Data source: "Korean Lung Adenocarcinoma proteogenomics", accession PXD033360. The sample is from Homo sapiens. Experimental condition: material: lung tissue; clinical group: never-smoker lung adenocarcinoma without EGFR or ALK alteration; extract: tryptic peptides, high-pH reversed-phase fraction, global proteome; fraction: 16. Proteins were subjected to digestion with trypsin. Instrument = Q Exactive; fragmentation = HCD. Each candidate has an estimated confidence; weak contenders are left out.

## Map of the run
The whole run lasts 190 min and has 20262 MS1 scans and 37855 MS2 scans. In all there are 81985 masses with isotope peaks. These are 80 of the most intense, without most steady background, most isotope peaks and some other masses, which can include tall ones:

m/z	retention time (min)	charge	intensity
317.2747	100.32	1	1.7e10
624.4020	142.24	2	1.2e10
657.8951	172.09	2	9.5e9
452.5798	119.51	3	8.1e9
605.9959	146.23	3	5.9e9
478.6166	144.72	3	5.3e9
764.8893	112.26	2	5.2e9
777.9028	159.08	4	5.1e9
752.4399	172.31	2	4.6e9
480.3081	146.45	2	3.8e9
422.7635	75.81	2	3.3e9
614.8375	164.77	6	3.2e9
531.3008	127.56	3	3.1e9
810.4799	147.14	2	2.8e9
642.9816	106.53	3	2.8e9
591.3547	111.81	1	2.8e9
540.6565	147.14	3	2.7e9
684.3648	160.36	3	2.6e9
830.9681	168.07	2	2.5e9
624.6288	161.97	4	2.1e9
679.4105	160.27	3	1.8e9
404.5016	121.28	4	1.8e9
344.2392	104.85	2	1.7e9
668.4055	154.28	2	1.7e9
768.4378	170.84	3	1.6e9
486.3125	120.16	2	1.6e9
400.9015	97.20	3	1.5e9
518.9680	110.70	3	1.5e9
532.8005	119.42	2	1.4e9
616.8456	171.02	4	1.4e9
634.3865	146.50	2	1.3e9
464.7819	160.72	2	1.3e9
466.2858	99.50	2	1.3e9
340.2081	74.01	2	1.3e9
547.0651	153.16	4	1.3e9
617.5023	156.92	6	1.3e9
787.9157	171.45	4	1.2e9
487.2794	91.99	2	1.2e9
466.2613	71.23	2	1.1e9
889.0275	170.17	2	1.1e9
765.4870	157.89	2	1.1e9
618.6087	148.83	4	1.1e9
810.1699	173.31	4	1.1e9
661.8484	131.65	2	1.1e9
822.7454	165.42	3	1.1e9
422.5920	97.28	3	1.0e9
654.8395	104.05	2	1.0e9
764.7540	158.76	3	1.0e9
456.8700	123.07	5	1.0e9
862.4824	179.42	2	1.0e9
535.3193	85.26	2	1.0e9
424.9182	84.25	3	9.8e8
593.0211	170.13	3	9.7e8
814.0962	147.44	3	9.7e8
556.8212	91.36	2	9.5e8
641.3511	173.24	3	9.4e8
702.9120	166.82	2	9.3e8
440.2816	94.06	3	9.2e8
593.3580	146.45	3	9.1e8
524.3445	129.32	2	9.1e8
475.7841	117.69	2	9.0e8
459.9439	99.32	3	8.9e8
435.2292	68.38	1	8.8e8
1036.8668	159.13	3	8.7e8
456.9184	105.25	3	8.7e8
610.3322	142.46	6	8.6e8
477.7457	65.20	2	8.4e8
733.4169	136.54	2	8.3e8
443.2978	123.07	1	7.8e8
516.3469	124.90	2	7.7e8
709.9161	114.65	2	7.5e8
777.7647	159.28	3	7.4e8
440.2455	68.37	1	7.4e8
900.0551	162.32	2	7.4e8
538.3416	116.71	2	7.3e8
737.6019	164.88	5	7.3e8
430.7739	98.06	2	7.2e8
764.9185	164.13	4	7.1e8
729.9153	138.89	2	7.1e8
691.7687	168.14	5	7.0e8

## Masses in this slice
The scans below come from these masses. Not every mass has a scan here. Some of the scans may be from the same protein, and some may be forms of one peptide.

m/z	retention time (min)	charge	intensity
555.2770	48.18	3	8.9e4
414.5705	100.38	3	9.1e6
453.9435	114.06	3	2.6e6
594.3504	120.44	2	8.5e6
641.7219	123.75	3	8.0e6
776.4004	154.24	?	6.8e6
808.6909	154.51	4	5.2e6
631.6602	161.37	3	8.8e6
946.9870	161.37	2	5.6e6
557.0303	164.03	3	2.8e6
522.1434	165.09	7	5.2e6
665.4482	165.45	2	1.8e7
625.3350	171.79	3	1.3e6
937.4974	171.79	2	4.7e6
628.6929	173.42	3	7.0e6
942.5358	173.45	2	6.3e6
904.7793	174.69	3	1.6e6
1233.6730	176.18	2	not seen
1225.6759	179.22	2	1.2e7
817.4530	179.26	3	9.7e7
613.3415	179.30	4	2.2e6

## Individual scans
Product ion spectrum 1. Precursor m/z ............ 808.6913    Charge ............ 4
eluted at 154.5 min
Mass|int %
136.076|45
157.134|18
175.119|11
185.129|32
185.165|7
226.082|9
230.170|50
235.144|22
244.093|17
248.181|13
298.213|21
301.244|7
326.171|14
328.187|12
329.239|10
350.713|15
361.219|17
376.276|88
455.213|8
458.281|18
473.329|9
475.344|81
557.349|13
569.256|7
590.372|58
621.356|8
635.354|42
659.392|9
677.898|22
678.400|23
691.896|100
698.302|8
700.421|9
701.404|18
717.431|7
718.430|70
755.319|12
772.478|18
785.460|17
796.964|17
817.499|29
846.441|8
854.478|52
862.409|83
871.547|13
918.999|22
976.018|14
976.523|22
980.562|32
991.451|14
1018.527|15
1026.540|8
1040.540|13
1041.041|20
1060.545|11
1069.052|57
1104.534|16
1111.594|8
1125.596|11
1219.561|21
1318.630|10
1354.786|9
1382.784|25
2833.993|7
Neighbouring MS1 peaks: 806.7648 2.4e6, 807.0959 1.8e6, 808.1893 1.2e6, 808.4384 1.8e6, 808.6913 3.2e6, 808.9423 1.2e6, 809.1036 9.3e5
Putative peptide: [+229.1629]-VEVVEERQAIPLDENEGIYVQDVK[+229.1629] selected as M+2 (very strong, 99%)
From: Major vault protein (MVP, Q14764)
Labelled peaks:
mz,ion
691.896,b10^2
376.276,y1
475.344,y2
718.430,y4
590.372,y3
1069.052,b17^2
854.478,b13^2
230.170,intact tag
136.076,Y immonium
635.354,b9^2
980.562,y6
185.129,AI internal
817.499,y5
1382.784,b10
976.523,b15^2 isotope
918.999,b14^2
1041.041,b16^2 isotope
458.281,b2
157.134,AI-28 internal
701.404,y4-17
244.093,EN internal
796.964,b12^2
785.460,b5
350.713,y4-18^2
976.018,b15^2
326.171,PLD internal
557.349,b3
1040.540,b16^2
328.187,EVV internal
1125.596,b18^2
1060.545,b17-17^2
329.239,b1
700.421,y4-18
1354.786,a10
226.082,EN-18 internal
698.302,PLDENE internal
455.213,PLDE internal
569.256,PLDEN internal
301.244,a1

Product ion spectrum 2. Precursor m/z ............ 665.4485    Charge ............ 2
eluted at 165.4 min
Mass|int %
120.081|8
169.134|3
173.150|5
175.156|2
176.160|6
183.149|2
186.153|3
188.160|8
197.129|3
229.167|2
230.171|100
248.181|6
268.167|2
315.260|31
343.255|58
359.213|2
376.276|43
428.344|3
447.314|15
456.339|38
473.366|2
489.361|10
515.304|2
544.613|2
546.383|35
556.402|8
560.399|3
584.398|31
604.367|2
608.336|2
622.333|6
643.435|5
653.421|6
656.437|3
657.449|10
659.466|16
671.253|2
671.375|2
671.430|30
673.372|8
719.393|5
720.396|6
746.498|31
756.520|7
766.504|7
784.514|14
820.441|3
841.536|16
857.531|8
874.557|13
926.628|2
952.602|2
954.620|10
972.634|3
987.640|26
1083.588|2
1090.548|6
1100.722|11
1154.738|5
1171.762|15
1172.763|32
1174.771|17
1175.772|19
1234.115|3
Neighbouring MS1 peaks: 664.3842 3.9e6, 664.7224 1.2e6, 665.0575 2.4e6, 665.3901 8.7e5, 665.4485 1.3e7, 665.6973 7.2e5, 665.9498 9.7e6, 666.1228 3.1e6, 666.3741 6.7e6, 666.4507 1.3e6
Putative peptide: [+229.1629]-LLQSLGLK[+229.1629] (very strong, 99%)
From: Major vault protein (MVP, Q14764)
Labelled peaks:
mz,ion
230.171,intact tag
343.255,b1
376.276,y1
456.339,b2
546.383,y3
746.498,y5
584.398,b3
315.260,a1
671.430,b4
987.640,y7
841.536,b6
659.466,y4
784.514,b5
874.557,y6
954.620,b7
489.361,y2
556.402,a3
857.531,y6-17
756.520,a5
766.504,b5-18
653.421,b4-18
643.435,a4
428.344,a2
656.437,precursor-18^2
926.628,a7

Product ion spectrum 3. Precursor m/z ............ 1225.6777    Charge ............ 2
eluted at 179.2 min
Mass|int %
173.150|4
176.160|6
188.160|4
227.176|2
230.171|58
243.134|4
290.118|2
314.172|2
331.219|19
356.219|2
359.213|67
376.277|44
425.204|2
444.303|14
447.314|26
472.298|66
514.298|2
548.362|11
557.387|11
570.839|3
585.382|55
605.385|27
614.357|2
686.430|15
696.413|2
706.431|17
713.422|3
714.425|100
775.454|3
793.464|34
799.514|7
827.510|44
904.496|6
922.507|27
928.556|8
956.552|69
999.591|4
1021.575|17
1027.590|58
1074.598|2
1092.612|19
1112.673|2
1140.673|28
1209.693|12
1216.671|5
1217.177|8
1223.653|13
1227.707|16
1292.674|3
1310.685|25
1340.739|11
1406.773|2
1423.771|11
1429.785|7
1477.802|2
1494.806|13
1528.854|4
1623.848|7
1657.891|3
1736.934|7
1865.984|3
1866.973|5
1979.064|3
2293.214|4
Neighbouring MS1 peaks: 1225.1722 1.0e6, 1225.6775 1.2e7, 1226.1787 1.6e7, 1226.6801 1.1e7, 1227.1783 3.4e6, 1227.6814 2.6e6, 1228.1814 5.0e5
Putative peptide: [+229.1629]-ELLELEALSMAVESTGTAK[+229.1629] (very strong, 99%)
From: Major vault protein (MVP, Q14764)
Labelled peaks:
mz,ion
714.425,b4
956.552,b6
359.213,b1
472.298,b2
230.171,intact tag
1027.590,b7
585.382,b3
827.510,b5
376.277,y1
793.464,y6
1140.673,b8
605.385,y4
922.507,y7
447.314,y2
1310.685,y11
331.219,a1
1092.612,y9
706.431,y5
1021.575,y8
1227.707,b9
686.430,a4
444.303,a2
1494.806,y13
1223.653,y10
1209.693,b9-18
548.362,y3
557.387,a3
1340.739,b10-18
1423.771,y12
1217.177,precursor-17^2
928.556,a6
799.514,a5
1429.785,b11
1623.848,y14
1736.934,y15
904.496,y7-18
1866.973,y16 isotope
1216.671,precursor-18^2
999.591,a7
243.134,LE internal
1528.854,b12
775.454,y6-18
1865.984,y16
1657.891,b13
1292.674,y11-18
1979.064,y17
290.118,SMA internal
696.413,b4-18
1074.598,y9-18
314.172,LEA internal
1112.673,a8
227.176,LL internal
356.219,LLE internal

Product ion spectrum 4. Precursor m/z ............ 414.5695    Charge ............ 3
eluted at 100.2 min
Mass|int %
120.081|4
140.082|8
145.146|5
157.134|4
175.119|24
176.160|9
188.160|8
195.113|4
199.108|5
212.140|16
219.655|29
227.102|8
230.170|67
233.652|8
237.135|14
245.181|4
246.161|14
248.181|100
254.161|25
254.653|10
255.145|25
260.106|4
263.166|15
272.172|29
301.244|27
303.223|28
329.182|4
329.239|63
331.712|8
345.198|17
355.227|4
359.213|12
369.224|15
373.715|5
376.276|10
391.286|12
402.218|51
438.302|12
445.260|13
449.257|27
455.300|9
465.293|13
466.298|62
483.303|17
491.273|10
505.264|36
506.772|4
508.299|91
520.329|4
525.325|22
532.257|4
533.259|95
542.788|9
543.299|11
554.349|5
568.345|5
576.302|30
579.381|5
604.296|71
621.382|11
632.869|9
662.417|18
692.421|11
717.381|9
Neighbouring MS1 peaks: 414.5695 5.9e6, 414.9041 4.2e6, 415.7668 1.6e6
Putative peptide: [+229.1629]-DGMALPRPR (very strong, 99%)
From: Major vault protein (MVP, Q14764)
Labelled peaks:
mz,ion
533.259,b3
508.299,y4-17
604.296,b4
230.170,intact tag
402.218,b2
505.264,a3
576.302,a4
272.172,y2
449.257,y8^2
255.145,y2-17
254.161,y2-18
175.119,y1
525.325,y4
345.198,b1
263.166,y4^2
621.382,y5-17
692.421,y6-17
254.653,y4-17^2
717.381,b5
260.106,GMA internal
355.227,y6^2

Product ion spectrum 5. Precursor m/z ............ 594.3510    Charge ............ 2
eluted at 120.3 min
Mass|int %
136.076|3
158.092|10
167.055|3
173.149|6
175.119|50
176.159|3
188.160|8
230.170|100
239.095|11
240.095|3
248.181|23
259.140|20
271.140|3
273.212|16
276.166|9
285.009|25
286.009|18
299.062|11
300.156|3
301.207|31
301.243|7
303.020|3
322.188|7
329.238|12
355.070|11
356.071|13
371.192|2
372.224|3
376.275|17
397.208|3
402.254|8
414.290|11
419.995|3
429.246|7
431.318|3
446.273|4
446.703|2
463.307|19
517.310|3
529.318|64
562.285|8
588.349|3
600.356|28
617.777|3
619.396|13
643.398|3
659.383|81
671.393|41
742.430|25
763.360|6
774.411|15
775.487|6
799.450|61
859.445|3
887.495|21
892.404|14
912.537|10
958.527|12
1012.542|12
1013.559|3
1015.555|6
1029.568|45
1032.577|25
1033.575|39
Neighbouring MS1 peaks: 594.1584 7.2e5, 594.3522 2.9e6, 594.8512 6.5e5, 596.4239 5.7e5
Putative peptide: [+229.1629]-ALDAAAGITR (very strong, 99%)
From: Receptor expression-enhancing protein 6 (REEP6, Q96HR9)
Labelled peaks:
mz,ion
230.170,intact tag
659.383,y7
529.318,b3
799.450,b7
175.119,y1
671.393,b5
301.207,b1
600.356,b4
742.430,b6
887.495,y9
259.140,y2-17
273.212,a1
774.411,y8
414.290,b2
158.092,y1-17
912.537,b8
276.166,y2
429.246,y4-17
446.273,y4
271.140,AAAG internal
517.310,y5
643.398,a5
372.224,y3-17
300.156,LDA internal
588.349,y6
371.192,LDAA internal

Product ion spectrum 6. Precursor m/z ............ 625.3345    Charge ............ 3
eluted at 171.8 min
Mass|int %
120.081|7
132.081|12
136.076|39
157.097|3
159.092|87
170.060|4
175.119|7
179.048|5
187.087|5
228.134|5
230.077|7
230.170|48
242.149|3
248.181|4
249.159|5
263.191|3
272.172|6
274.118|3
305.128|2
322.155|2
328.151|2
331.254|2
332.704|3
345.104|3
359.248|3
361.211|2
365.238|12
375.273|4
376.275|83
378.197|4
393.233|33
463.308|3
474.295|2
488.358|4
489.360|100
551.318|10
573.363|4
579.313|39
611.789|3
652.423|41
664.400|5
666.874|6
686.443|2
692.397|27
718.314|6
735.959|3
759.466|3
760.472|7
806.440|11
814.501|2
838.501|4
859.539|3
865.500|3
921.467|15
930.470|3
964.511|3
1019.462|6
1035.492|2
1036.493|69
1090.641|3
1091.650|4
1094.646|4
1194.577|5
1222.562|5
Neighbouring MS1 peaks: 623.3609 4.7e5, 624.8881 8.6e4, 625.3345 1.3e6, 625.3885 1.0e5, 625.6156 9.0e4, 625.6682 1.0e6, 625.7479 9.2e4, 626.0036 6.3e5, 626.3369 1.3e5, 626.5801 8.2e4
Putative peptide: [+229.1629]-YWLNDDWYLK[+229.1629] (very strong, 99%)
From: Polyunsaturated fatty acid 5-lipoxygenase (ALOX5, P09917)
Labelled peaks:
mz,ion
489.360,y2
159.092,W immonium
376.275,y1
1036.493,b6
230.170,intact tag
652.423,y3
136.076,Y immonium
579.313,b2
393.233,b1
692.397,b3
921.467,b5
365.238,a1
806.440,b4
551.318,a2
230.077,ND internal
1019.462,b6-17
1222.562,b7
664.400,a3
1194.577,a7
228.134,LN internal
838.501,y4
345.104,NDD internal
359.248,y1-17

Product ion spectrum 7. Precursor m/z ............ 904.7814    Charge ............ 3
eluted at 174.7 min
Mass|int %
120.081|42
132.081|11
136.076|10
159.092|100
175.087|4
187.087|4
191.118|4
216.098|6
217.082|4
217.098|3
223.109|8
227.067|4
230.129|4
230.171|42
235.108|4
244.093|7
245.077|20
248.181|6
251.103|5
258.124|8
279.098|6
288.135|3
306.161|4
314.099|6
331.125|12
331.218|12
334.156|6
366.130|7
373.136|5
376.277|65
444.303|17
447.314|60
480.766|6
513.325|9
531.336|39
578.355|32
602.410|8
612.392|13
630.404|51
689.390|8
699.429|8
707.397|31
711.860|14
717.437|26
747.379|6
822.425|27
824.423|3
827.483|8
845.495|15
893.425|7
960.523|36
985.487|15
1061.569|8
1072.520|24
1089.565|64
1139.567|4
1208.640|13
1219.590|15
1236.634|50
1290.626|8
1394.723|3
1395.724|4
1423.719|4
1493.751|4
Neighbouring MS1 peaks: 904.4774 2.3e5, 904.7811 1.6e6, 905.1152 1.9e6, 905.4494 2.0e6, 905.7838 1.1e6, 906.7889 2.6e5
Putative peptide: [+229.1629]-TLSVSQDEFWAFSYDEMAK[+229.1629] (very strong, 99%)
From: Lysosomal acid lipase/cholesteryl ester hydrolase (LIPA, P38571)
Labelled peaks:
mz,ion
159.092,W immonium
376.277,y1
1089.565,b8
447.314,y2
630.404,b4
1236.634,b9
120.081,F immonium
230.171,intact tag
531.336,b3
960.523,b7
578.355,y3
707.397,y4
822.425,y5
717.437,b5
1072.520,y7
245.077,DE internal
444.303,b2
985.487,y6
1219.590,y8
845.495,b6
1208.640,a9
612.392,b4-18
331.218,b1
331.125,SQD internal
136.076,Y immonium
513.325,b3-18
827.483,b6-18
699.429,b5-18
258.124,WA internal
1290.626,y9
689.390,y4-18
223.109,SY-28 internal
1061.569,a8
602.410,a4
244.093,QD internal
366.130,SYD internal
334.156,FW internal
279.098,YD internal
216.098,SQ internal
373.136,QDE internal
251.103,SY internal
1493.751,b11
306.161,FW-28 internal
235.108,FS internal
227.067,DE-18 internal
217.082,DE-28 internal
230.129,WA-28 internal
217.098,FS-18 internal

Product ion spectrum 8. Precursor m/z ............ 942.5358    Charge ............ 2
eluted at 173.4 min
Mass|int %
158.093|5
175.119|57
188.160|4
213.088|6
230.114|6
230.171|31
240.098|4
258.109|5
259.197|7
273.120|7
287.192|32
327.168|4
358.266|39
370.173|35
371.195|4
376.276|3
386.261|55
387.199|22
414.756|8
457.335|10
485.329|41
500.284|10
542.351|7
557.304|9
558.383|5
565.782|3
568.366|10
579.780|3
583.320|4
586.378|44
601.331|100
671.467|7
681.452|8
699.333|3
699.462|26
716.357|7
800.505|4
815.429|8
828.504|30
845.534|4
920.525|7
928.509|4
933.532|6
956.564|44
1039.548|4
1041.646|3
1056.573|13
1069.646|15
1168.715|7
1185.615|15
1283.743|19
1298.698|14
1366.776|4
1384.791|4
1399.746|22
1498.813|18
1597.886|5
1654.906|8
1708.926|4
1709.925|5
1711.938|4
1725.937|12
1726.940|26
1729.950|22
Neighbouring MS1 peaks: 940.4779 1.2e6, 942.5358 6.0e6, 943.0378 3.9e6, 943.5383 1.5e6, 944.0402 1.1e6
Putative peptide: [+229.1629]-GVVTIEQIVDTLPDR (very strong, 99%)
From: Polyunsaturated fatty acid 5-lipoxygenase (ALOX5, P09917)
Labelled peaks:
mz,ion
601.331,y5
175.119,y1
386.261,b2
956.564,b7
586.378,b4
485.329,b3
358.266,a2
370.173,y3-17
287.192,b1
230.171,intact tag
828.504,b6
699.462,b5
387.199,y3
1399.746,y12
1283.743,b10
1498.813,y13
1185.615,y10
1069.646,b8
1298.698,y11
1056.573,y9
457.335,a3
500.284,y4
568.366,b4-18
815.429,y7
681.452,b5-18
1168.715,b9
716.357,y6
259.197,a1
671.467,a5
273.120,y2-17
230.114,EQ-28 internal
213.088,PD internal
933.532,precursor-18^2
258.109,EQ internal
558.383,a4
158.093,y1-17
1597.886,y14
928.509,y8
240.098,EQ-18 internal
1384.791,b11
1366.776,b11-18
583.320,y5-18
800.505,a6
371.195,IEQ internal
1039.548,y9-17
699.333,y6-17
1041.646,a8

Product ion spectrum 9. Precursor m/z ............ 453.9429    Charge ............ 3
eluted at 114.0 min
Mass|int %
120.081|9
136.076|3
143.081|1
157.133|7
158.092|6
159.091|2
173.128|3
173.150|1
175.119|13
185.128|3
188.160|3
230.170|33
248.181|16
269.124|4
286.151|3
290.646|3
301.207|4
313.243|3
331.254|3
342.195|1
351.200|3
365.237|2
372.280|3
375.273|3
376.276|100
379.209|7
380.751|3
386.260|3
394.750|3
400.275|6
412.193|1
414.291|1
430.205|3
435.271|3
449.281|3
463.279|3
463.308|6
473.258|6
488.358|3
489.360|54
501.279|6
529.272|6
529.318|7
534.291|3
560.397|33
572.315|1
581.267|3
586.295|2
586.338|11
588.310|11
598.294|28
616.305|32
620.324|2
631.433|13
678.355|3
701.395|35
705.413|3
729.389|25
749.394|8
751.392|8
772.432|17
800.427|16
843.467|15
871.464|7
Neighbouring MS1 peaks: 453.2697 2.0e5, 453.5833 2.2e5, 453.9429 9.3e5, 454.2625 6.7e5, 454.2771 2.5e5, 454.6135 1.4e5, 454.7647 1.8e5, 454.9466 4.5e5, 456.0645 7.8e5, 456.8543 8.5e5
Putative peptide: ERSGVSLAALK[+229.1629] (very strong, 99%)
From: Histone H1.4 (H1-4, P10412) (or a close relative)
Labelled peaks:
mz,ion
376.276,y1
489.360,y2
701.395,a7
560.397,y3
230.170,intact tag
616.305,b6
598.294,b6-18
729.389,b7
772.432,a8
800.427,b8
843.467,a9
631.433,y4
588.310,a6
871.464,b9
157.133,LA-28 internal
529.272,b5
501.279,a5
269.124,b2-17
430.205,b4
286.151,b2
185.128,LA internal
412.193,b4-18
143.081,AA internal

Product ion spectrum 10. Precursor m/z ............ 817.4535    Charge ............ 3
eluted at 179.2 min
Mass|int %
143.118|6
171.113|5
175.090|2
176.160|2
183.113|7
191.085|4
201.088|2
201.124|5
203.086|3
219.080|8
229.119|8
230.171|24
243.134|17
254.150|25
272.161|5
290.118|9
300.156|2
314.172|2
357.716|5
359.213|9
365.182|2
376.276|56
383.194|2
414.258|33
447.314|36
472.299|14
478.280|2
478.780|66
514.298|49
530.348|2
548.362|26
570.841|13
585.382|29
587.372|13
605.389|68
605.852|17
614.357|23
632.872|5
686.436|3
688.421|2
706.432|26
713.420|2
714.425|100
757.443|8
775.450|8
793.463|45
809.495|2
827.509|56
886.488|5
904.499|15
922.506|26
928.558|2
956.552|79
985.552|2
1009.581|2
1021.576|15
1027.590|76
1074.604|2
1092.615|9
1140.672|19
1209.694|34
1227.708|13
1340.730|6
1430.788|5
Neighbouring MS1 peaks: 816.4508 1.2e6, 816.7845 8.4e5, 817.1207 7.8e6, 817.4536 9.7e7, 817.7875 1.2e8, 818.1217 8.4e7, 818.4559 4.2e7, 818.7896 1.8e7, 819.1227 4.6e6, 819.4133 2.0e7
The same neutral mass as scan 3, in a different charge state and at about the same time. Shared peaks include scan 3's y2, y3, y4, y5, y6, y7, y8 and y9.
Putative peptide: [+229.1629]-ELLELEALSMAVESTGTAK[+229.1629] (very strong, 99%)
From: Major vault protein (MVP, Q14764)
Labelled peaks:
mz,ion
714.425,b4
956.552,b6
1027.590,b7
605.389,y4
376.276,y1
827.509,b5
793.463,y6
447.314,y2
1209.694,b9-18
585.382,b3
922.506,y7
548.362,y3
706.432,y5
254.150,ALS-18 internal
230.171,intact tag
1140.672,b8
243.134,LE internal
904.499,y7-18
1021.576,y8
472.299,b2
1227.708,b9
587.372,y4-18
290.118,SMA internal
359.213,b1
1092.615,y9
775.450,y6-18
229.119,VE internal
219.080,SM internal
183.113,LS-18 internal
1340.730,b10-18
143.118,AV-28 internal
201.124,LS internal
272.161,ALS internal
171.113,AV internal
191.085,SM-28 internal
203.086,MA internal
201.088,EA internal
688.421,y5-18
530.348,y3-18
928.558,a6
1009.581,b7-18
809.495,b5-18
1074.604,y9-18
314.172,LEA internal
175.090,MA-28 internal
300.156,AVE internal

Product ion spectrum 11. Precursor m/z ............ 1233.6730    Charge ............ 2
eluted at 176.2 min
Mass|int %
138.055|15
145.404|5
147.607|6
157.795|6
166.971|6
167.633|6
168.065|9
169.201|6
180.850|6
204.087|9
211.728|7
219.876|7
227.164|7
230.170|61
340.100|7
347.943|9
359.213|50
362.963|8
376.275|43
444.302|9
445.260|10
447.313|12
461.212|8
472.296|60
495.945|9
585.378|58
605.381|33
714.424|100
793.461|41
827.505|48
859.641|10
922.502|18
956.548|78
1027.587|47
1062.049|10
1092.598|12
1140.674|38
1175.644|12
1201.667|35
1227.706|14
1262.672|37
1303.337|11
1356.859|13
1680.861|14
Relative to scan 3, this peptide measures about 15.99 Da heavier. Recurring here: that scan's b7, b8, b9, y1, y2, y4, y6 and y7.
Putative peptide: [+229.1629]-ELLELEALSM[+15.9949]AVESTGTAK[+229.1629] (very strong, 99%)
From: Major vault protein (MVP, Q14764)
Labelled peaks:
mz,ion
714.424,b4
956.548,b6
230.170,intact tag
472.296,b2
585.378,b3
359.213,b1
827.505,b5
1027.587,b7
376.275,y1
793.461,y6
1140.674,b8
1262.672,y11-64
1201.667,precursor-64^2
605.381,y4
922.502,y7
1227.706,b9
1175.644,y10-64
447.313,y2
444.302,a2

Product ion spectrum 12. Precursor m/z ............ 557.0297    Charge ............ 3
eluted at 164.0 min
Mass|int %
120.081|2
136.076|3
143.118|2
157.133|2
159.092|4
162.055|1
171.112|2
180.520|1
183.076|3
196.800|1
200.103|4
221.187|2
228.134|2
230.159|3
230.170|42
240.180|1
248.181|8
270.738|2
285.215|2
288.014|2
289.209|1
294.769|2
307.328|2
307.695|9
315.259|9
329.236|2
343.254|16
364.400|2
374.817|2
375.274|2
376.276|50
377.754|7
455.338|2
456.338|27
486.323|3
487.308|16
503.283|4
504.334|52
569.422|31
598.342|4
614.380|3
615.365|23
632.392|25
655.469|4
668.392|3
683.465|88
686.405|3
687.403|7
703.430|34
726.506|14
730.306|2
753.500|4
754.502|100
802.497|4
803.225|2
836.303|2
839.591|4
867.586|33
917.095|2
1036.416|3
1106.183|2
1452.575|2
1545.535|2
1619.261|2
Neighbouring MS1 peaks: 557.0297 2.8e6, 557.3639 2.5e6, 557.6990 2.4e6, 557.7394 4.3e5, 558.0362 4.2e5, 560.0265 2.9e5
Putative peptide: [+229.1629]-IILNALVAQQK[+229.1629] (very strong, 99%)
From: Acyl-CoA:lysophosphatidylglycerol acyltransferase 1 (LPGAT1, Q92604)
Labelled peaks:
mz,ion
754.502,b5
683.465,b4
504.334,y2
376.276,y1
230.170,intact tag
703.430,y4
867.586,b6
569.422,b3
456.338,b2
632.392,y3
615.365,y3-17
343.254,b1
487.308,y2-17
726.506,a5
315.259,a1
200.103,AQ internal
802.497,y5
839.591,a6
655.469,a4
486.323,y2-18
686.405,y4-17
614.380,y3-18
228.134,LN internal
143.118,VA-28 internal
171.112,VA internal

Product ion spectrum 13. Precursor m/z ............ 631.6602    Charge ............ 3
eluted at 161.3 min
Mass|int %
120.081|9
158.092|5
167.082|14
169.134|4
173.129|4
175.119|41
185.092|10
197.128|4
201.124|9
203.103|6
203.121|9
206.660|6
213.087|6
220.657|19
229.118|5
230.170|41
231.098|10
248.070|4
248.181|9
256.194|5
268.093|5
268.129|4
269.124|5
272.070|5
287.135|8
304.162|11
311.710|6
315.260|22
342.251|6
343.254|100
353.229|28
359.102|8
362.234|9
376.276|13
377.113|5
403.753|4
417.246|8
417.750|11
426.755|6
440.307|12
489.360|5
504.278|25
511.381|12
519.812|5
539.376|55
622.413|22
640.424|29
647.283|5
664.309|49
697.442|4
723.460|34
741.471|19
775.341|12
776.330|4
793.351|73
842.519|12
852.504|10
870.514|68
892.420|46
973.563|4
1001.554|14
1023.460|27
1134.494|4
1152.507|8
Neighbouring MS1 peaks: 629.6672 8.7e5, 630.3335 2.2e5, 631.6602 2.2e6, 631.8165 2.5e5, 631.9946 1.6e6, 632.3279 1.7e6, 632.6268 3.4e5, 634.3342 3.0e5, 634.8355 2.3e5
Putative peptide: [+229.1629]-LPVTTEMVEC[+57.0215]SLER (very strong, 99%)
From: Polyunsaturated fatty acid 5-lipoxygenase (ALOX5, P09917)
Labelled peaks:
mz,ion
343.254,b1
793.351,y6
870.514,b6
539.376,b3
664.309,y5
892.420,y7
230.170,intact tag
175.119,y1
723.460,b5-18
640.424,b4
1023.460,y8
504.278,y4
622.413,b4-18
315.260,a1
741.471,b5
1001.554,b7
511.381,a3
440.307,b2
775.341,y6-18
842.519,a6
304.162,y2
231.098,TE internal
852.504,b6-18
185.092,TT-18 internal
201.124,VT internal
287.135,y2-17
1152.507,y9
417.246,y3
359.102,EC[+57.0215]S-18 internal
203.103,TT internal
213.087,TE-18 internal
229.118,VE internal
158.092,y1-17
377.113,EC[+57.0215]S internal
647.283,y5-17
173.129,VT-28 internal
169.134,PV-28 internal
197.128,PV internal
248.070,C[+57.0215]S internal
776.330,y6-17
973.563,a7
1134.494,y9-18

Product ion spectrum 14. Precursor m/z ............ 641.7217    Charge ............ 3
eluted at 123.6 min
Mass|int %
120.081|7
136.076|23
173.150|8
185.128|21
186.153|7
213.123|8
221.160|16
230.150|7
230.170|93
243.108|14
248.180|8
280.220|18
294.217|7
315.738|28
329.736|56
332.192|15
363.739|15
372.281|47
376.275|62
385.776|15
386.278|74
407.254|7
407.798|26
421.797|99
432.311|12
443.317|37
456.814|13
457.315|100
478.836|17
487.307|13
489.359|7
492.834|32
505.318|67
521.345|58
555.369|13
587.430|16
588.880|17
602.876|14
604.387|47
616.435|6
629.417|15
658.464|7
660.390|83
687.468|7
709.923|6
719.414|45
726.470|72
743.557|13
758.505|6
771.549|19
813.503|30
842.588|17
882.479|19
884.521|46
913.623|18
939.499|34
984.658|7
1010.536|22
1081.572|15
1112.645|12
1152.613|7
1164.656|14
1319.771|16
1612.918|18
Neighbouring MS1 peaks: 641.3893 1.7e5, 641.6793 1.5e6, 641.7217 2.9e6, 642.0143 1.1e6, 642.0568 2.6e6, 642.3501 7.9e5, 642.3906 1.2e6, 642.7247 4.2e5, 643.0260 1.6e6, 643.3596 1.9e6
Putative peptide: [+229.1629]-K[+229.1629]ALAAAGYDVEK[+229.1629] (very strong, 99%)
From: Histone H1.4 (H1-4, P10412) (or a close relative)
Labelled peaks:
mz,ion
457.315,b5^2
421.797,b4^2
230.170,intact tag
660.390,b9^2
386.278,b3^2
505.318,y2
376.275,y1
521.345,b7^2
329.736,b2^2
604.387,y3
719.414,y4
939.499,y6
492.834,b6^2
136.076,Y immonium
1010.536,y7
185.128,AL internal
882.479,y5
771.549,b3
913.623,b5
842.588,b4
587.430,b1
1319.771,b9
1081.572,y8
602.876,b8^2
487.307,y2-18
743.557,a3
658.464,b2
1152.613,y9
294.217,b1^2
984.658,b6
709.923,b10^2

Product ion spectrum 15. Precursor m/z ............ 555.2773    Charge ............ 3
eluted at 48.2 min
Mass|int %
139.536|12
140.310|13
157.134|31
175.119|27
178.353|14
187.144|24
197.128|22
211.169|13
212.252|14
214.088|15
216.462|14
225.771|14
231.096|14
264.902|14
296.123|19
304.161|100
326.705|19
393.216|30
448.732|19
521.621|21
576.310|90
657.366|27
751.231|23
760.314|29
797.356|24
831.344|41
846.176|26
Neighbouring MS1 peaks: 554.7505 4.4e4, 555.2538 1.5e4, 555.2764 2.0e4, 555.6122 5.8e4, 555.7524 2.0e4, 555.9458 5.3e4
Putative peptide: unidentified

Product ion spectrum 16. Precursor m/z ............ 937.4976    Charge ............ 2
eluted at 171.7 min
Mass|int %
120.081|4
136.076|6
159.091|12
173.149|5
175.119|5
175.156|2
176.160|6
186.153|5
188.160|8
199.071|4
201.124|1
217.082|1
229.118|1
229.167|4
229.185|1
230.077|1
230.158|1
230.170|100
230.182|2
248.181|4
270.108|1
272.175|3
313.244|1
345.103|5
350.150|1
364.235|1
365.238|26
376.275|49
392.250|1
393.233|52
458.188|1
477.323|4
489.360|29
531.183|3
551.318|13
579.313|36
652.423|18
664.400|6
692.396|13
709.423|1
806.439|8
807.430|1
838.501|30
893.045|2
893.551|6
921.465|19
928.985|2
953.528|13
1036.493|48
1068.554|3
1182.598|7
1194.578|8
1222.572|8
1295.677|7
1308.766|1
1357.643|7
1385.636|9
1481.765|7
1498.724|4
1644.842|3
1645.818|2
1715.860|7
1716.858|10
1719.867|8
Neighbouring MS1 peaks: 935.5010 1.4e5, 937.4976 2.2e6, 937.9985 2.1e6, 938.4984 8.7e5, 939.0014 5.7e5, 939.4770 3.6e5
The same neutral mass as scan 6, in a different charge state and at about the same time. Recurring here: scan 6's b4, b5, b6, b7, y1, y2, y3 and y4.
Putative peptide: [+229.1629]-YWLNDDWYLK[+229.1629] (very strong, 99%)
From: Polyunsaturated fatty acid 5-lipoxygenase (ALOX5, P09917)
Labelled peaks:
mz,ion
230.170,intact tag
393.233,b1
376.275,y1
1036.493,b6
579.313,b2
838.501,y4
489.360,y2
365.238,a1
921.465,b5
652.423,y3
551.318,a2
953.528,y5
692.396,b3
159.091,W immonium
1385.636,b8
1222.572,b7
1194.578,a7
806.439,b4
1295.677,y8
1481.765,y9
1182.598,y7
1357.643,a8
664.400,a3
136.076,Y immonium
345.103,NDD internal
1498.724,b9
531.183,NDDW internal
1068.554,y6
928.985,precursor-17^2
230.077,ND internal
458.188,LNDD internal
350.150,WY internal

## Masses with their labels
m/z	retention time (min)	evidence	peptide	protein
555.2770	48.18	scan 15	unassigned	-
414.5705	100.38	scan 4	[+229.1629]-DGMALPRPR	MVP
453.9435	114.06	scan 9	ERSGVSLAALK[+229.1629]	H1-4 (or a close relative)
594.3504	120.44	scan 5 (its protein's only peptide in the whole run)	[+229.1629]-ALDAAAGITR	REEP6 (rests on one peptide)
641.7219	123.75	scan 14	[+229.1629]-K[+229.1629]ALAAAGYDVEK[+229.1629]	H1-4 (or a close relative)
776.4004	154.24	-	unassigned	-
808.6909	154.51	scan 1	[+229.1629]-VEVVEERQAIPLDENEGIYVQDVK[+229.1629] selected as M+2	MVP
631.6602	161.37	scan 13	[+229.1629]-LPVTTEMVEC[+57.0215]SLER	ALOX5
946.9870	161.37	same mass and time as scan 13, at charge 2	[+229.1629]-LPVTTEMVEC[+57.0215]SLER	ALOX5
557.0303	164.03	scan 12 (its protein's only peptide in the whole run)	[+229.1629]-IILNALVAQQK[+229.1629]	LPGAT1 (rests on one peptide)
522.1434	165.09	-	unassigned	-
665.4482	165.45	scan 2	[+229.1629]-LLQSLGLK[+229.1629]	MVP
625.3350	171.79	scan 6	[+229.1629]-YWLNDDWYLK[+229.1629]	ALOX5
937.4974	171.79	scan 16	[+229.1629]-YWLNDDWYLK[+229.1629]	ALOX5
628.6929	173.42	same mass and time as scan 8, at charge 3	[+229.1629]-GVVTIEQIVDTLPDR	ALOX5
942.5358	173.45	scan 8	[+229.1629]-GVVTIEQIVDTLPDR	ALOX5
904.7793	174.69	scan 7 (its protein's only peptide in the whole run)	[+229.1629]-TLSVSQDEFWAFSYDEMAK[+229.1629]	LIPA (rests on one peptide)
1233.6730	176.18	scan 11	[+229.1629]-ELLELEALSM[+15.9949]AVESTGTAK[+229.1629]	MVP
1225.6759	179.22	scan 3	[+229.1629]-ELLELEALSMAVESTGTAK[+229.1629]	MVP
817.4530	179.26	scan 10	[+229.1629]-ELLELEALSMAVESTGTAK[+229.1629]	MVP
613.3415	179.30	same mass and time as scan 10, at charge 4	[+229.1629]-ELLELEALSMAVESTGTAK[+229.1629]	MVP

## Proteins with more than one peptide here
- Scans 1, 2, 3, 4, 10 and 11: 4 peptides of Major vault protein (MVP, Q14764). These scans cover residues 371-394, 615-623, 705-723 and 821-828 of its 893 residues.
- Scans 6, 8, 13 and 16: 3 peptides of Polyunsaturated fatty acid 5-lipoxygenase (ALOX5, P09917). These scans cover residues 75-84, 256-269 and 581-595 of its 674 residues.
- Scans 9 and 14: 2 peptides of Histone H1.4 (H1-4, P10412). These scans cover residues 53-75 of its 219 residues. Each could also come from a close relative.